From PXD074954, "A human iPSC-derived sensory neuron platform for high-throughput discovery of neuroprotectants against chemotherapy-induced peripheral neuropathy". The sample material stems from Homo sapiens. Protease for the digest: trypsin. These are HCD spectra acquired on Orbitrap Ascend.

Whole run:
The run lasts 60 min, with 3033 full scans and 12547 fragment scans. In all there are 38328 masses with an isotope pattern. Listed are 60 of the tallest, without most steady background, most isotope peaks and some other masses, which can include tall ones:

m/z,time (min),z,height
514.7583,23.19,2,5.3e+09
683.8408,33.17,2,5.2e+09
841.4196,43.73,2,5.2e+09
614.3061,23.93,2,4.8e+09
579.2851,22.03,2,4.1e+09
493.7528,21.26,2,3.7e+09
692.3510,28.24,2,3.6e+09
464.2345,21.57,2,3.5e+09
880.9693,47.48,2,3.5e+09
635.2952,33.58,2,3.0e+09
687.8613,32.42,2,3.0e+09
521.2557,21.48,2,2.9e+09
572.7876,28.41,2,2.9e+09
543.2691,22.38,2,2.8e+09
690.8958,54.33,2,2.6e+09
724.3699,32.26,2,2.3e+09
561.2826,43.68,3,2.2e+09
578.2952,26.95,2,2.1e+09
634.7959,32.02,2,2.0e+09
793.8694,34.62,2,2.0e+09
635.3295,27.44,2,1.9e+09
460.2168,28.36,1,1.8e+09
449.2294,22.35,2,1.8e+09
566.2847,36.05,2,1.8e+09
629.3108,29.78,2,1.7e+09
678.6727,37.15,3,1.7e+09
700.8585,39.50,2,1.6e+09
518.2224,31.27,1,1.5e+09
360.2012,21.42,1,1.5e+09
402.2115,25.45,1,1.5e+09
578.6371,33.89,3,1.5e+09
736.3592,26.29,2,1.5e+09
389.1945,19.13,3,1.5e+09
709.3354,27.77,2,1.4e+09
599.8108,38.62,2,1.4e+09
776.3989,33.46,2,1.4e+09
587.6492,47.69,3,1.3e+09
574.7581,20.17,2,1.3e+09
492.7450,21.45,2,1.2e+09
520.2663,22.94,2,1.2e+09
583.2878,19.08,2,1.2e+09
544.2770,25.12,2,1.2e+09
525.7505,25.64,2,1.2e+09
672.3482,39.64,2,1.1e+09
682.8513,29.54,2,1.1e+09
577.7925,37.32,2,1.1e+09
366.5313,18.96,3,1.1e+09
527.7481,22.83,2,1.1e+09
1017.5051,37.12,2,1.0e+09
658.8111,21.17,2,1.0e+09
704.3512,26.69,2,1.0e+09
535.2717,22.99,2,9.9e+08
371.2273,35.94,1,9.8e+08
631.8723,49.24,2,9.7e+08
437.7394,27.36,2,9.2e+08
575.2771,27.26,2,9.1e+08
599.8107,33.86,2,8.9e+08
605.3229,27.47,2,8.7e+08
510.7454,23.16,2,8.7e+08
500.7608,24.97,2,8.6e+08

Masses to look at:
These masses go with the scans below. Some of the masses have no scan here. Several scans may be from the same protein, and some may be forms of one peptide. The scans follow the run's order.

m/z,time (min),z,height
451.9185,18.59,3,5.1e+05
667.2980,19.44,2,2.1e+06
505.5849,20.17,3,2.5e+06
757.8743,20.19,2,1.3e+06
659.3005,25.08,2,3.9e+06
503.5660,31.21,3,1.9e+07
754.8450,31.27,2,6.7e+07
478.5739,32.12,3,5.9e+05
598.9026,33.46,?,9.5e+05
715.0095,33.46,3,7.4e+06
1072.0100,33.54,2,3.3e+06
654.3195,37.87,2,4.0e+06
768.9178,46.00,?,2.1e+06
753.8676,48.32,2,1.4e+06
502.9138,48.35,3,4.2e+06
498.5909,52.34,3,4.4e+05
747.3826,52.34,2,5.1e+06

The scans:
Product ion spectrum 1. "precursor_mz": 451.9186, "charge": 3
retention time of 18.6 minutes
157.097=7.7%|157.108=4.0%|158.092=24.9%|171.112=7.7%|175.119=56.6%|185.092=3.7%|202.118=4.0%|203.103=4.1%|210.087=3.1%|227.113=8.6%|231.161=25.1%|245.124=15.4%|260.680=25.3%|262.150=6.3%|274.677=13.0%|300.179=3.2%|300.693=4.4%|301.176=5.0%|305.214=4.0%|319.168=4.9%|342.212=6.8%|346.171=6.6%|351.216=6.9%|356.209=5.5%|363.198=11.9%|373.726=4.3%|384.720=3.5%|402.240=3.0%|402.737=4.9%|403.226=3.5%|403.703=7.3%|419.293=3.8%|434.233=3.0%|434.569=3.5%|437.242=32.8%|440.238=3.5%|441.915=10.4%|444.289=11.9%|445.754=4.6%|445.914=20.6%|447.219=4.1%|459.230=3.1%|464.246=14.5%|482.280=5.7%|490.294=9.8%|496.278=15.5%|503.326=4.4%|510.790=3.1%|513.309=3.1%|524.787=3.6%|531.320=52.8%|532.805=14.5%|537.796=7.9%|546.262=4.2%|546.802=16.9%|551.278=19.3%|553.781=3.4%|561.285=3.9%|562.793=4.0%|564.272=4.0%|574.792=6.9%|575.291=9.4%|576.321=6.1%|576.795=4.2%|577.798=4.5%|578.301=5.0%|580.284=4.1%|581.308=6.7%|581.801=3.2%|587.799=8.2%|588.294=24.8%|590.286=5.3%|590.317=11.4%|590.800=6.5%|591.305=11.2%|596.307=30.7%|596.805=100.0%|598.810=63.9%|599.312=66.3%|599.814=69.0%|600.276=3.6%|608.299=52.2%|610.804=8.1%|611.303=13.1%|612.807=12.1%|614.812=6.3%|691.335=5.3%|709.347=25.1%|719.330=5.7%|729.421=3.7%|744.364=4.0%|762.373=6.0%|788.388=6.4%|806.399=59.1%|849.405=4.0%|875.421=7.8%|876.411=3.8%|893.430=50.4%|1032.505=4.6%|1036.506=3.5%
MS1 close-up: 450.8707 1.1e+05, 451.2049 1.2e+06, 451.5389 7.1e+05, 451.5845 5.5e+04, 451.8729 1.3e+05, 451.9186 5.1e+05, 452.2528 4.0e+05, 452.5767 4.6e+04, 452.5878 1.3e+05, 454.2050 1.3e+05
Candidate: (+304.21)-RSPTGSTTSR (very high)
Protein: CLIP-associating protein 1 (CLASP1, Q7Z460)
Fragment annotation:
mz,ion
806.399,y8
175.119,y1
531.320,b2-NH3
608.299,y6
893.430,y9
437.242,b6-NH3++
231.161,b1++
709.347,y7
158.092,y1-NH3
445.914,prec-H2O+++
551.278,y5
546.802,b8++
496.278,b7++
245.124,y2-NH3
464.246,y4
274.677,b2++
363.198,y3
590.317,b9++
537.796,b8-H2O++
875.421,y9-H2O
157.097,int(SP-CO)
403.703,y8++
581.308,b9-H2O++
346.171,y3-NH3
788.388,y8-H2O
262.150,y2
691.335,y7-H2O
590.286,y6-H2O
445.754,b6++
373.726,b4++
447.219,y9++
203.103,int(TT)
305.214,intact tag
157.108,y1-H2O
876.411,y9-NH3
729.421,b4-NH3
185.092,int(SP)
581.801,b9-NH3++
402.240,b5++

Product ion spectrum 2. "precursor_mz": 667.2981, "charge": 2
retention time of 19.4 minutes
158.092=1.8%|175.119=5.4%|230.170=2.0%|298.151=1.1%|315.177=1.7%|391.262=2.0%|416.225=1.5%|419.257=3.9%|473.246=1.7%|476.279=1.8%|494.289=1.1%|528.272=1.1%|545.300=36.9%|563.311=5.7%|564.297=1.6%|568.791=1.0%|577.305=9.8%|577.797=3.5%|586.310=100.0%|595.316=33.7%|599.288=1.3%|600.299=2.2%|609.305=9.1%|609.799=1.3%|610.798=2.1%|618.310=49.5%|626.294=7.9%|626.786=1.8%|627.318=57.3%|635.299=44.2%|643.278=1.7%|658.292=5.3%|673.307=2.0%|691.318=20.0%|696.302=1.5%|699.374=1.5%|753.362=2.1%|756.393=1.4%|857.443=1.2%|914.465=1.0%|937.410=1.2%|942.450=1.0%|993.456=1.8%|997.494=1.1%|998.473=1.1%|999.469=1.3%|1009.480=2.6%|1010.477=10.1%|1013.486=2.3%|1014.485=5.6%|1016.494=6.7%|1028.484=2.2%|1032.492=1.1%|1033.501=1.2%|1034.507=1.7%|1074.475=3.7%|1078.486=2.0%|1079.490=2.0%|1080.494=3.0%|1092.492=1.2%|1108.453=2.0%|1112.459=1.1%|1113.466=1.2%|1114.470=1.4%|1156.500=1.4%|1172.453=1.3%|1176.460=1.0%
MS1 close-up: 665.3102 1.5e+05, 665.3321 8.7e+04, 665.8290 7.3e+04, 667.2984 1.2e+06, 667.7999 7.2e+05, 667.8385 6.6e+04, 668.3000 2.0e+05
Candidate: (+304.21)-NGS(+79.97)PGGTGM(+15.99)R (very high)
Protein: StAR-related lipid transfer protein 13 (STARD13, Q9Y3M8)
Fragment annotation:
mz,ion
627.318,y7-CH4SO
618.310,prec-H3PO4++
635.299,prec-CH4SO++
545.300,b3-H3PO4
691.318,y7
175.119,y1
658.292,prec-H2O++
419.257,b1
673.307,y7-H2O
391.262,a1
158.092,y1-NH3
476.279,b2
643.278,b3
315.177,y3-CH4SO
473.246,y5-CH4SO
416.225,y4-CH4SO
699.374,b5-H3PO4
756.393,b6-H3PO4
857.443,b7-H3PO4
937.410,b7-H2O
914.465,b8-H3PO4

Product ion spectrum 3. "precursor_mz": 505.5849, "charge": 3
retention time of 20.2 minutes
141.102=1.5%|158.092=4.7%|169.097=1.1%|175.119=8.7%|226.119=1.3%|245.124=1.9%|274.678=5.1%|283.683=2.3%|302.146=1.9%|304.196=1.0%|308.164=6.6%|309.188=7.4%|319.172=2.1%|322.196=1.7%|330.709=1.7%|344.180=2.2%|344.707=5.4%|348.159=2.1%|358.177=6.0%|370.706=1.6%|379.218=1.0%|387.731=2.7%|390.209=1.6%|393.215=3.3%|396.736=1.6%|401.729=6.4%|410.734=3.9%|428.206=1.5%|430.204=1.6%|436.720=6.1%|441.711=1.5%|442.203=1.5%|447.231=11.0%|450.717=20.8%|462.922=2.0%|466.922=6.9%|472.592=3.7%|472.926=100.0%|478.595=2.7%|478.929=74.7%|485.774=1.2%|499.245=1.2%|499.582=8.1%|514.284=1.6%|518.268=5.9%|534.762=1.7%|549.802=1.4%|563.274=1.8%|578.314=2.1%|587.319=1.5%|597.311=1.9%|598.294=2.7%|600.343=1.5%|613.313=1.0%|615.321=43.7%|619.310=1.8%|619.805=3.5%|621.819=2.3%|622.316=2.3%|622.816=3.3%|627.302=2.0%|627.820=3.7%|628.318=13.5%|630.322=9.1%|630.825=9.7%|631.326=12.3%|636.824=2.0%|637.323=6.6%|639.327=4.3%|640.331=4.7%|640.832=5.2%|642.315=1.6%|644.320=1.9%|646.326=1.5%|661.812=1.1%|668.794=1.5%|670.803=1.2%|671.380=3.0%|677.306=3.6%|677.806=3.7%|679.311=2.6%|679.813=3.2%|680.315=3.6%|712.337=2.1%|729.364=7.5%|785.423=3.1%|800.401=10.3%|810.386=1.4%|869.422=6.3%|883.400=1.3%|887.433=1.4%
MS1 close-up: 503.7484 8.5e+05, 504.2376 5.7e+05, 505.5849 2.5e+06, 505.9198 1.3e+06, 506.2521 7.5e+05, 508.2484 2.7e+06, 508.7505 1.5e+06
Candidate: (+304.21)-SRS(+79.97)ANPAGAGSR (low); or (+304.21)-S(+79.97)RSANPAGAGSR (low)
Protein: CLIP-associating protein 1 (CLASP1, Q7Z460)
Fragment annotation, taking the likeliest candidate:
mz,ion
472.926,prec-H3PO4+++
615.321,y7
450.717,b5++
447.231,y5
800.401,y9
175.119,y1
499.582,prec-H2O+++
729.364,y8
309.188,b3-H3PO4++
308.164,y7++
401.729,b5-H3PO4++
869.422,y10-H3PO4
358.177,b3++
518.268,y6
344.707,b4-H3PO4++
274.678,b2++
158.092,y1-NH3
598.294,y7-NH3
712.337,y8-NH3
319.172,y3
578.314,b10-H3PO4++
627.302,b10++
245.124,y2-NH3
597.311,y7-H2O
302.146,y3-NH3
563.274,b8++
534.762,b7++
514.284,b8-H3PO4++
390.209,y4
430.204,y5-NH3
441.711,b5-H2O++
141.102,int(PA-CO)
442.203,b5-NH3++
549.802,b9-H3PO4++
883.400,b5-NH3
226.119,int(PAG)
485.774,b7-H3PO4++
499.245,b6++
169.097,int(PA)
661.812,b11-H2O++

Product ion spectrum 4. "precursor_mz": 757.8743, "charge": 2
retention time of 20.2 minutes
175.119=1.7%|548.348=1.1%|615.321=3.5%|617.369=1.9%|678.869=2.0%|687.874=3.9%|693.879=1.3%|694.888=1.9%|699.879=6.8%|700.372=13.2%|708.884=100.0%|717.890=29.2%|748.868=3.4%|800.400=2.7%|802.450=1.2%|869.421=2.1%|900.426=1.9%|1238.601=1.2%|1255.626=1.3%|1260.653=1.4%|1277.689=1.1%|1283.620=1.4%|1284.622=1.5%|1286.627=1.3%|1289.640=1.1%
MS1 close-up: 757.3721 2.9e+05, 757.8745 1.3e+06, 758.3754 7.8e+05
Candidate: (+304.21)-SRS(+79.97)ANPAGAGSR (high)
Protein: CLIP-associating protein 1 (CLASP1, Q7Z460)
Fragment annotation:
mz,ion
708.884,prec-H3PO4++
615.321,y7
748.868,prec-H2O++
800.400,y9
869.421,y10-H3PO4
617.369,b3-H3PO4
900.426,b5
175.119,y1
802.450,b5-H3PO4
548.348,b2

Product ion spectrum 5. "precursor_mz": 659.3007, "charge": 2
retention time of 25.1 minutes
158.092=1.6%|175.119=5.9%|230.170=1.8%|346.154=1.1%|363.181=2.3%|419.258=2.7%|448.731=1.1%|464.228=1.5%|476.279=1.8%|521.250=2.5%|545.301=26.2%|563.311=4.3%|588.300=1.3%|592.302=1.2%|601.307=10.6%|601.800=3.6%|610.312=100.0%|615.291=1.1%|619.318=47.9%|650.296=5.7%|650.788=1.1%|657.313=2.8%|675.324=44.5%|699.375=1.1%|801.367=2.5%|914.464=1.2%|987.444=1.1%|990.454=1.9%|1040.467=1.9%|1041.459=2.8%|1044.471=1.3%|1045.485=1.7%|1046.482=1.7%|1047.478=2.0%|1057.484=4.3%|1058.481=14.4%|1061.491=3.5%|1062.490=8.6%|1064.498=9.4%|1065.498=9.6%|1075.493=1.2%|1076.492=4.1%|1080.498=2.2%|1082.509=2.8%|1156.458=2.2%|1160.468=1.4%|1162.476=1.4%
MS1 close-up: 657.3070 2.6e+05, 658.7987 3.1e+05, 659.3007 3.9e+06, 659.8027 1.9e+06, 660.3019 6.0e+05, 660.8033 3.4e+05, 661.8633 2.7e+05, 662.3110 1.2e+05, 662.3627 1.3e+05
Against scan 2, the neutral mass is about 15.99 Da lighter. Recurring here: that scan's b1, b2 and y1. Shifted by that mass: scan 2's y7 to 675.324.
Candidate: (+304.21)-NGS(+79.97)PGGTGMR (very high)
Protein: StAR-related lipid transfer protein 13 (STARD13, Q9Y3M8)
Fragment annotation:
mz,ion
610.312,prec-H3PO4++
675.324,y7
545.301,b3-H3PO4
175.119,y1
650.296,prec-H2O++
657.313,y7-H2O
419.258,b1
801.367,y9-H3PO4
521.250,y5
363.181,y3
476.279,b2
158.092,y1-NH3
464.228,y4
914.464,b8-H3PO4
699.375,b5-H3PO4
346.154,y3-NH3
650.788,prec-NH3++

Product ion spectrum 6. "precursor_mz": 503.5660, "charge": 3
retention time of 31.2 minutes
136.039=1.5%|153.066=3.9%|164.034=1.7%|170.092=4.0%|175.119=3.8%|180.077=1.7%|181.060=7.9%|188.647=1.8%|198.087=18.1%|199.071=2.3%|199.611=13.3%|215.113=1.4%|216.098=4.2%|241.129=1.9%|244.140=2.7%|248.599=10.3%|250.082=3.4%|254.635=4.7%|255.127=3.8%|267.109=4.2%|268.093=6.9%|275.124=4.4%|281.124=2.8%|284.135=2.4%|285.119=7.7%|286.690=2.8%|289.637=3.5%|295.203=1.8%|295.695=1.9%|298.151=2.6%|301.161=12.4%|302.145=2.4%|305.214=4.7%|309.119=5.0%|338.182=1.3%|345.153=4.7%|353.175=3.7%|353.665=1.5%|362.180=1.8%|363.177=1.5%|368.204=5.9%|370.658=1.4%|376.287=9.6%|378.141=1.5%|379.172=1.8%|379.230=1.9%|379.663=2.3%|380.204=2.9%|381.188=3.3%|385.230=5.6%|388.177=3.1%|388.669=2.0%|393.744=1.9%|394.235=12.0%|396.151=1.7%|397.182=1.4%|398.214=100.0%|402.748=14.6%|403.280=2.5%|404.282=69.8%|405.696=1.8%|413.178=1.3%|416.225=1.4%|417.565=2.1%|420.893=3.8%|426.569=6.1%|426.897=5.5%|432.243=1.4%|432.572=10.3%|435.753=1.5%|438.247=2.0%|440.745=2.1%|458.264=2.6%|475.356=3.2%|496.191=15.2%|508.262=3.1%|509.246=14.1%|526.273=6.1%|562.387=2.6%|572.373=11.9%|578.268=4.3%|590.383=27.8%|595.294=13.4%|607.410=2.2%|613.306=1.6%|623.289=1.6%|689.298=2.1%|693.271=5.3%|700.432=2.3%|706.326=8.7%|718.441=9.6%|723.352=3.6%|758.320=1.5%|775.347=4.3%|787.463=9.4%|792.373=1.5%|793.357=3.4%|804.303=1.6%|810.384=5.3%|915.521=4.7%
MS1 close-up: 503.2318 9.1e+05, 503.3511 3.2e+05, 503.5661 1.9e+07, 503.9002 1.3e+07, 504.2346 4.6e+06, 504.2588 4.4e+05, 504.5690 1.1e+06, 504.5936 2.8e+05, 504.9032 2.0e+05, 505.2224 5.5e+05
Candidate: (+304.21)-VVSQS(+79.97)QPGS(+79.97)R (high)
Protein: a variant or close relative of CLIP-associating protein 1 (CLASP1, Q7Z460)
Fragment annotation:
mz,ion
398.214,y4-H3PO4
404.282,b1
590.383,b3
198.087,int(SQ-H2O)
496.191,y4
199.611,y4-H3PO4++
301.161,y3-H3PO4
572.373,b3-H2O
248.599,y4++
376.287,a1
718.441,b4
787.463,b5-H3PO4
526.273,y5-H3PO4
693.271,y6-H3PO4
305.214,intact tag
915.521,b6-H3PO4
216.098,int(SQ)
175.119,y1
475.356,a2
244.140,y2-H3PO4
562.387,a3
700.432,b4-H2O

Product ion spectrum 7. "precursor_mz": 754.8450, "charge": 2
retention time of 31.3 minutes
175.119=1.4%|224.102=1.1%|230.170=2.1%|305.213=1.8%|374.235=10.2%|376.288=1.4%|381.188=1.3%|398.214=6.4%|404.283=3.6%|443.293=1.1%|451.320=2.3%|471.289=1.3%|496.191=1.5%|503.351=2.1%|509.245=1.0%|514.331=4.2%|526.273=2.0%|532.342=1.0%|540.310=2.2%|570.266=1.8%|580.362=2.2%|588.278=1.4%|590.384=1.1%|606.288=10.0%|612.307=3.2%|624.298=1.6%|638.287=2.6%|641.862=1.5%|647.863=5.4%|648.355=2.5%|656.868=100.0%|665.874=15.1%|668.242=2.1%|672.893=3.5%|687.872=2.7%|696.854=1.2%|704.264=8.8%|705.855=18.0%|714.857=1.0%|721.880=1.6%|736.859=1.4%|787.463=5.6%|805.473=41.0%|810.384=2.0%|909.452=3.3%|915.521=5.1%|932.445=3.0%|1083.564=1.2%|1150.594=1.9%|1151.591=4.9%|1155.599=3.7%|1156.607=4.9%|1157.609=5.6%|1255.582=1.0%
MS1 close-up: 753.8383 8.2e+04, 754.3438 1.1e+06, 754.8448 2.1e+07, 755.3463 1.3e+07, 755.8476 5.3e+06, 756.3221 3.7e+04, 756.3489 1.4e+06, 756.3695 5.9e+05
Same neutral mass as scan 6, at another charge and at about the same time. Shared peaks include scan 6's b1, b3, y1 and y4.
Candidate: (+304.21)-VVSQS(+79.97)QPGS(+79.97)R (high)
Protein: a variant or close relative of CLIP-associating protein 1 (CLASP1, Q7Z460)
Fragment annotation:
mz,ion
705.855,prec-H3PO4++
398.214,y4-H3PO4
787.463,b5-H3PO4
915.521,b6-H3PO4
404.283,b1
503.351,b2
526.273,y5-H3PO4
305.213,intact tag
496.191,y4
376.288,a1
175.119,y1
590.384,b3

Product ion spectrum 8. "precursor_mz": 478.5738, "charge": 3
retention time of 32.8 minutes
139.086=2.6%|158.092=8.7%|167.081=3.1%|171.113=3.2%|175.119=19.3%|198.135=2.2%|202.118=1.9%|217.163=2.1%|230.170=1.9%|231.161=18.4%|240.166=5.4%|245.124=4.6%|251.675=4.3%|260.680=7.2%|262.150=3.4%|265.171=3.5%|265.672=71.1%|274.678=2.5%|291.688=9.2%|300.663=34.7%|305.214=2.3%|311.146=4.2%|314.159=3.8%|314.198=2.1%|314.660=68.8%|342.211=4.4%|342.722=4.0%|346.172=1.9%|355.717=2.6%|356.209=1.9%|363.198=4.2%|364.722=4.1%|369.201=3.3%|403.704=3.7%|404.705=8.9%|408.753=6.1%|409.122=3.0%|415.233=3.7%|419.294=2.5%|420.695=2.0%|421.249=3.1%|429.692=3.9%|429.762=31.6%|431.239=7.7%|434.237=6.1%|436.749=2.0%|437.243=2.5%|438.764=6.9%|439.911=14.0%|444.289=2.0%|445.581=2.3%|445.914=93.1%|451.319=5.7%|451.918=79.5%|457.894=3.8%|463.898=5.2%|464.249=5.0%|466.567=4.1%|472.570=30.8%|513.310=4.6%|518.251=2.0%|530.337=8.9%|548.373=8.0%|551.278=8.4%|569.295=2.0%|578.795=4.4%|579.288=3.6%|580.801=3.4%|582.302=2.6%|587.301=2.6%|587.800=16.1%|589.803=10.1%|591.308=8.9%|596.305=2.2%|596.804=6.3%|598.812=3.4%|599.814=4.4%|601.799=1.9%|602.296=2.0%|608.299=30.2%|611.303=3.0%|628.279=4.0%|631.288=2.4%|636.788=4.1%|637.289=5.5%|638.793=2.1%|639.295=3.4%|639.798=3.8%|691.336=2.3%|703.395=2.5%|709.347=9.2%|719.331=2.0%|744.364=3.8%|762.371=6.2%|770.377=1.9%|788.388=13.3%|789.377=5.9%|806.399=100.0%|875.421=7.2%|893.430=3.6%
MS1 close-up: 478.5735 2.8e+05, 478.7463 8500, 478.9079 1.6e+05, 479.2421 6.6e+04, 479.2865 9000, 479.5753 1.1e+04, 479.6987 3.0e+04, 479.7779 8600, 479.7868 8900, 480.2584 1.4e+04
Compared with scan 1, the neutral mass is about 79.97 Da heavier. Recurring here: scan 1's y2, y3, y4, y5, y6, y7, y8 and y8++. Moved by the same mass, divided by the ion's charge: that scan's b2++ to 314.660.
Candidate: (+304.21)-RS(+79.97)PTGSTTSR (very high)
Protein: CLIP-associating protein 1 (CLASP1, Q7Z460)
Fragment annotation:
mz,ion
806.399,y8
445.914,prec-H3PO4+++
265.672,b2-H3PO4++
314.660,b2++
472.570,prec-H2O+++
608.299,y6
175.119,y1
231.161,b1++
788.388,y8-H2O
709.347,y7
530.337,b2-H3PO4
404.705,b4-H2O++
158.092,y1-NH3
551.278,y5
875.421,y9-H3PO4
789.377,y8-NH3
464.249,y4
245.124,y2-NH3
363.198,y3
364.722,b4-H3PO4++
403.704,y8++
262.150,y2
305.214,intact tag
691.336,y7-H2O
314.198,b3-H3PO4++
436.749,b6-H3PO4++
346.172,y3-NH3

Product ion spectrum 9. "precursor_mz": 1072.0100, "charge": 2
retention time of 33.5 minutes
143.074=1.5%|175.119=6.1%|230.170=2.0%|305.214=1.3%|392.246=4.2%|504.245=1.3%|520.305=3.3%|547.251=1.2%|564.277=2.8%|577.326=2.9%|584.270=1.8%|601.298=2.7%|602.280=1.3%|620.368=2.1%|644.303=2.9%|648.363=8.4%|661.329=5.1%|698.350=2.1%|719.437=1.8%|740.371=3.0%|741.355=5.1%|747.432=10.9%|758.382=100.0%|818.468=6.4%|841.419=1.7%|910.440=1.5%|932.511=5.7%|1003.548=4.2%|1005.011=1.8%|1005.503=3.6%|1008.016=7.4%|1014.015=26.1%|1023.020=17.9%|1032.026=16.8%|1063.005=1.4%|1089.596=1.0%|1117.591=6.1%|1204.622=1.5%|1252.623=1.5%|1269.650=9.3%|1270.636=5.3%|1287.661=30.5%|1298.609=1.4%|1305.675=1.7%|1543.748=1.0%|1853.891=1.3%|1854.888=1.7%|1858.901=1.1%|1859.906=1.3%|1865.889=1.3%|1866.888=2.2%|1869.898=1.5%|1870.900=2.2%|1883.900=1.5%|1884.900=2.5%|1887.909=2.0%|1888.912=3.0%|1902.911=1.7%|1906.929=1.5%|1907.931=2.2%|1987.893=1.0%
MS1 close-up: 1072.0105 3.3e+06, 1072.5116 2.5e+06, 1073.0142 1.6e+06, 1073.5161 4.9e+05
Candidate: (+304.21)-SQGAVANANST(+79.97)PPPYER (very high)
Protein: RNA-binding protein 14 (RBM14, Q96PK6)
Fragment annotation:
mz,ion
758.382,y6
1287.661,b11-H3PO4
1023.020,prec-H3PO4++
747.432,b5
648.363,b4
818.468,b6
1117.591,b9
175.119,y1
932.511,b7
661.329,y5
741.355,y6-NH3
392.246,b1
1003.548,b8
520.305,b2
740.371,y6-H2O
644.303,y5-NH3
577.326,b3
564.277,y4
620.368,a4
584.270,int(PPPYE)
719.437,a5
841.419,y7-H3PO4
1204.622,b10
1298.609,y12-H3PO4
1063.005,prec-H2O++
305.214,intact tag
547.251,y4-NH3
1089.596,a9

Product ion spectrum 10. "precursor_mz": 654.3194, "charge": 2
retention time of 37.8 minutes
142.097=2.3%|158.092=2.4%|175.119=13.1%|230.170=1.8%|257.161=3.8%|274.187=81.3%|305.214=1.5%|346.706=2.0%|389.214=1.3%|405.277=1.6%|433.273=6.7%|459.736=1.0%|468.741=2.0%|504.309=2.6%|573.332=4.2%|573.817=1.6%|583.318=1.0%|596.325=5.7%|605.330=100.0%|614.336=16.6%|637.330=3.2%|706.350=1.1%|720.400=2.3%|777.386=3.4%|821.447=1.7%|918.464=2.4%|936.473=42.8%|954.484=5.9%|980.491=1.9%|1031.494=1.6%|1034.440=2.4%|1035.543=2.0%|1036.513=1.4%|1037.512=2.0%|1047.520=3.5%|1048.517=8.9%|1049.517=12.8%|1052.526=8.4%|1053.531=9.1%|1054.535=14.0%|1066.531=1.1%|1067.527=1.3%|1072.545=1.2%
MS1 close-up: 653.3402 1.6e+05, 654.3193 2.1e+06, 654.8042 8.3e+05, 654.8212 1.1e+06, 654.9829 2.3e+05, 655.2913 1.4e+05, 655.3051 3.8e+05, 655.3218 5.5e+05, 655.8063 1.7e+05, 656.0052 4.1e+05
Candidate: (+304.21)-QAS(+79.97)FTDVR (very high)
Protein: Intermembrane lipid transfer protein VPS13A (VPS13A, Q96RL7)
Fragment annotation:
mz,ion
605.330,prec-H3PO4++
274.187,y2
936.473,b6-H3PO4
175.119,y1
433.273,b1
573.332,b3-H3PO4
257.161,y2-NH3
777.386,y7-H3PO4
637.330,y5
504.309,b2
158.092,y1-NH3
720.400,b4-H3PO4
1035.543,b7-H3PO4
821.447,b5-H3PO4
405.277,a1
305.214,intact tag
389.214,y3
706.350,y6-H3PO4

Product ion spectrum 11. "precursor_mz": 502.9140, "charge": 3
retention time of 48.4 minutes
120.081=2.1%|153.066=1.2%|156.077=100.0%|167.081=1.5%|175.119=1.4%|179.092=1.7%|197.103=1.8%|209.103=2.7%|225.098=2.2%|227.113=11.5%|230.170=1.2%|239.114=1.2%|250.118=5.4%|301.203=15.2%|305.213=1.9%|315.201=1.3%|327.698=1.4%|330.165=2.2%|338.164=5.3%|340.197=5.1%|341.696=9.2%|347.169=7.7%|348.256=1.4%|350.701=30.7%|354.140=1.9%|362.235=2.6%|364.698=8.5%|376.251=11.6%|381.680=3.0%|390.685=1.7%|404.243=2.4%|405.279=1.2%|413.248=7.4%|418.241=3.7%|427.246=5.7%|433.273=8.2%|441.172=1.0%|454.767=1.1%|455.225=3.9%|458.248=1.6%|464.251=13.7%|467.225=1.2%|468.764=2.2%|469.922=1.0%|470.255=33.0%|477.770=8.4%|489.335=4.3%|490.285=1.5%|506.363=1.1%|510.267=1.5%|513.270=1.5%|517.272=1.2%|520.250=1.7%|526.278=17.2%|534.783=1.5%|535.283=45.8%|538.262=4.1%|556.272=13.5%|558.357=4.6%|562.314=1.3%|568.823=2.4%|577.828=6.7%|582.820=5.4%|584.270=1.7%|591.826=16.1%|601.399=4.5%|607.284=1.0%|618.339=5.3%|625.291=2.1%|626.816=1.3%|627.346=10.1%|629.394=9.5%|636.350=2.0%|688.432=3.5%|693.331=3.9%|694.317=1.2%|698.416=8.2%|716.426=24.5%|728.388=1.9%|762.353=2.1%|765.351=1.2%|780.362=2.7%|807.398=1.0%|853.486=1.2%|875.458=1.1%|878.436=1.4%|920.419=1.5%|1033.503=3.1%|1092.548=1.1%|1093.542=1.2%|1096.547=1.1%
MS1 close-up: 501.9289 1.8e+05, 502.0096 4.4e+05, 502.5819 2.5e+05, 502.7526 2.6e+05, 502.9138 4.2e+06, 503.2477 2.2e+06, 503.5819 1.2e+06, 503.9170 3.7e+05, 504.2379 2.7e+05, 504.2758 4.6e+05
Candidate: (+304.21)-ALS(+79.97)ASHTDLAH (very high)
Protein: Isoform N of Kinesin light chain 1 (KLC1, Q07866-6) (or a close relative)
Fragment annotation:
mz,ion
156.077,y1
535.283,b8-H3PO4++
470.255,prec-H3PO4+++
716.426,b5-H3PO4
591.826,b9-H3PO4++
556.272,y5
376.251,b1
227.113,y2
627.346,b10-H3PO4++
629.394,b4-H3PO4
477.770,b7-H3PO4++
347.169,y6++
427.246,b6-H3PO4++
338.164,y6-H2O++
340.197,y3
558.357,b3-H3PO4
489.335,b2
538.262,y5-H2O
693.331,y6
455.225,y4
1033.503,y10-H3PO4
381.680,y7-H2O++
209.103,y2-H2O
780.362,y7
225.098,int(SH)
330.165,int(TDL)
762.353,y7-H2O
305.213,intact tag
354.140,int(HTD)
197.103,int(SH-CO)
390.685,y7++
584.270,b8++
920.419,y9-H3PO4
348.256,a1
467.225,b6-H2O++
239.114,int(HT)
853.486,b6-H3PO4
441.172,int(SHTD)

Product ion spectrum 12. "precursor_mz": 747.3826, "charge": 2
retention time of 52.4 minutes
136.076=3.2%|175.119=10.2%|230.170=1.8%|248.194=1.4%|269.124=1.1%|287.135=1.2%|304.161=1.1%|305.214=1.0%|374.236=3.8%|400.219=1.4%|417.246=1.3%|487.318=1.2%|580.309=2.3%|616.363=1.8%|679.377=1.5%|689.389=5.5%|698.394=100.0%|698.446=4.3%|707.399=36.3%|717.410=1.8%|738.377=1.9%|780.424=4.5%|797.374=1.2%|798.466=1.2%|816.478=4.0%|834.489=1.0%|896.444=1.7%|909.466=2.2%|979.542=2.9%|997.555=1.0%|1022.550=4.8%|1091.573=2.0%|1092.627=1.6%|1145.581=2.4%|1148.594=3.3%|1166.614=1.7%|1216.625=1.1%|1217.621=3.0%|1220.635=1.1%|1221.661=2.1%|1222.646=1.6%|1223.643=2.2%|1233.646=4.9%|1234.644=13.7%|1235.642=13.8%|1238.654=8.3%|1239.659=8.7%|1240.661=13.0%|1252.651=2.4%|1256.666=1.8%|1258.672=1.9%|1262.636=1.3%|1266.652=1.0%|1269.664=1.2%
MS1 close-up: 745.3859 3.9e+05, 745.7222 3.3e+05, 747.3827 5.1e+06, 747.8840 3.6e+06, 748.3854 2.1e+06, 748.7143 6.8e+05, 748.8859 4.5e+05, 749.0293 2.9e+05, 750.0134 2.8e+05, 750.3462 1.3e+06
Candidate: (+304.21)-S(+79.97)LETVYLER (very high)
Protein: Protein phosphatase 1 regulatory subunit 7 (PPP1R7, Q15435)
Fragment annotation:
mz,ion
698.394,prec-H3PO4++
175.119,y1
1022.550,y8
780.424,y6
816.478,b5-H3PO4
136.076,immonium Y
979.542,b6-H3PO4
580.309,y4
909.466,y7
1221.661,b8-H3PO4
738.377,prec-H2O++
616.363,b3-H3PO4
717.410,b4-H3PO4
896.444,b5-H2O
1092.627,b7-H3PO4
679.377,y5
400.219,y3-NH3
417.246,y3
287.135,y2-NH3
797.374,b4-H2O
487.318,b2-H3PO4
304.161,y2
305.214,intact tag

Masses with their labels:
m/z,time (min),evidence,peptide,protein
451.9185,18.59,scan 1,(+304.21)-RSPTGSTTSR,CLASP1
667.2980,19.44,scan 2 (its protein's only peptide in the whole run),(+304.21)-NGS(+79.97)PGGTGM(+15.99)R,STARD13 (rests on one peptide)
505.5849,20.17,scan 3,(+304.21)-SRS(+79.97)ANPAGAGSR (site uncertain),CLASP1
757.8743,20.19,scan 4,(+304.21)-SRS(+79.97)ANPAGAGSR,CLASP1
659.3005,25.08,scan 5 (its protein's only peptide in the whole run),(+304.21)-NGS(+79.97)PGGTGMR,STARD13 (rests on one peptide)
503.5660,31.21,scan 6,(+304.21)-VVSQS(+79.97)QPGS(+79.97)R,a variant or close relative of CLASP1
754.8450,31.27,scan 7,(+304.21)-VVSQS(+79.97)QPGS(+79.97)R,a variant or close relative of CLASP1
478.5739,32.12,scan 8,(+304.21)-RS(+79.97)PTGSTTSR,CLASP1
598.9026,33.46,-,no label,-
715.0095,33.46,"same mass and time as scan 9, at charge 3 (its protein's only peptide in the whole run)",(+304.21)-SQGAVANANST(+79.97)PPPYER,RBM14 (rests on one peptide)
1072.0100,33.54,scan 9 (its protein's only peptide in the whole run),(+304.21)-SQGAVANANST(+79.97)PPPYER,RBM14 (rests on one peptide)
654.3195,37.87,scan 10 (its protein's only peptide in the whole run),(+304.21)-QAS(+79.97)FTDVR,VPS13A (rests on one peptide)
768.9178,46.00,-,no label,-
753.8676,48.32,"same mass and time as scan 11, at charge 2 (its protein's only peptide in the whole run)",(+304.21)-ALS(+79.97)ASHTDLAH,KLC1 (or a close relative) (rests on one peptide)
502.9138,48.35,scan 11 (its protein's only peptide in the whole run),(+304.21)-ALS(+79.97)ASHTDLAH,KLC1 (or a close relative) (rests on one peptide)
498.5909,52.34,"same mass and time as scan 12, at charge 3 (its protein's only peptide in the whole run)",(+304.21)-S(+79.97)LETVYLER,PPP1R7 (rests on one peptide)
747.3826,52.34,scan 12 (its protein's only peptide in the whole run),(+304.21)-S(+79.97)LETVYLER,PPP1R7 (rests on one peptide)

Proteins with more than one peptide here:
- Scans 1, 3, 4, 6, 7 and 8: 3 peptides of CLIP-associating protein 1 (CLASP1, Q7Z460) or of its close relatives.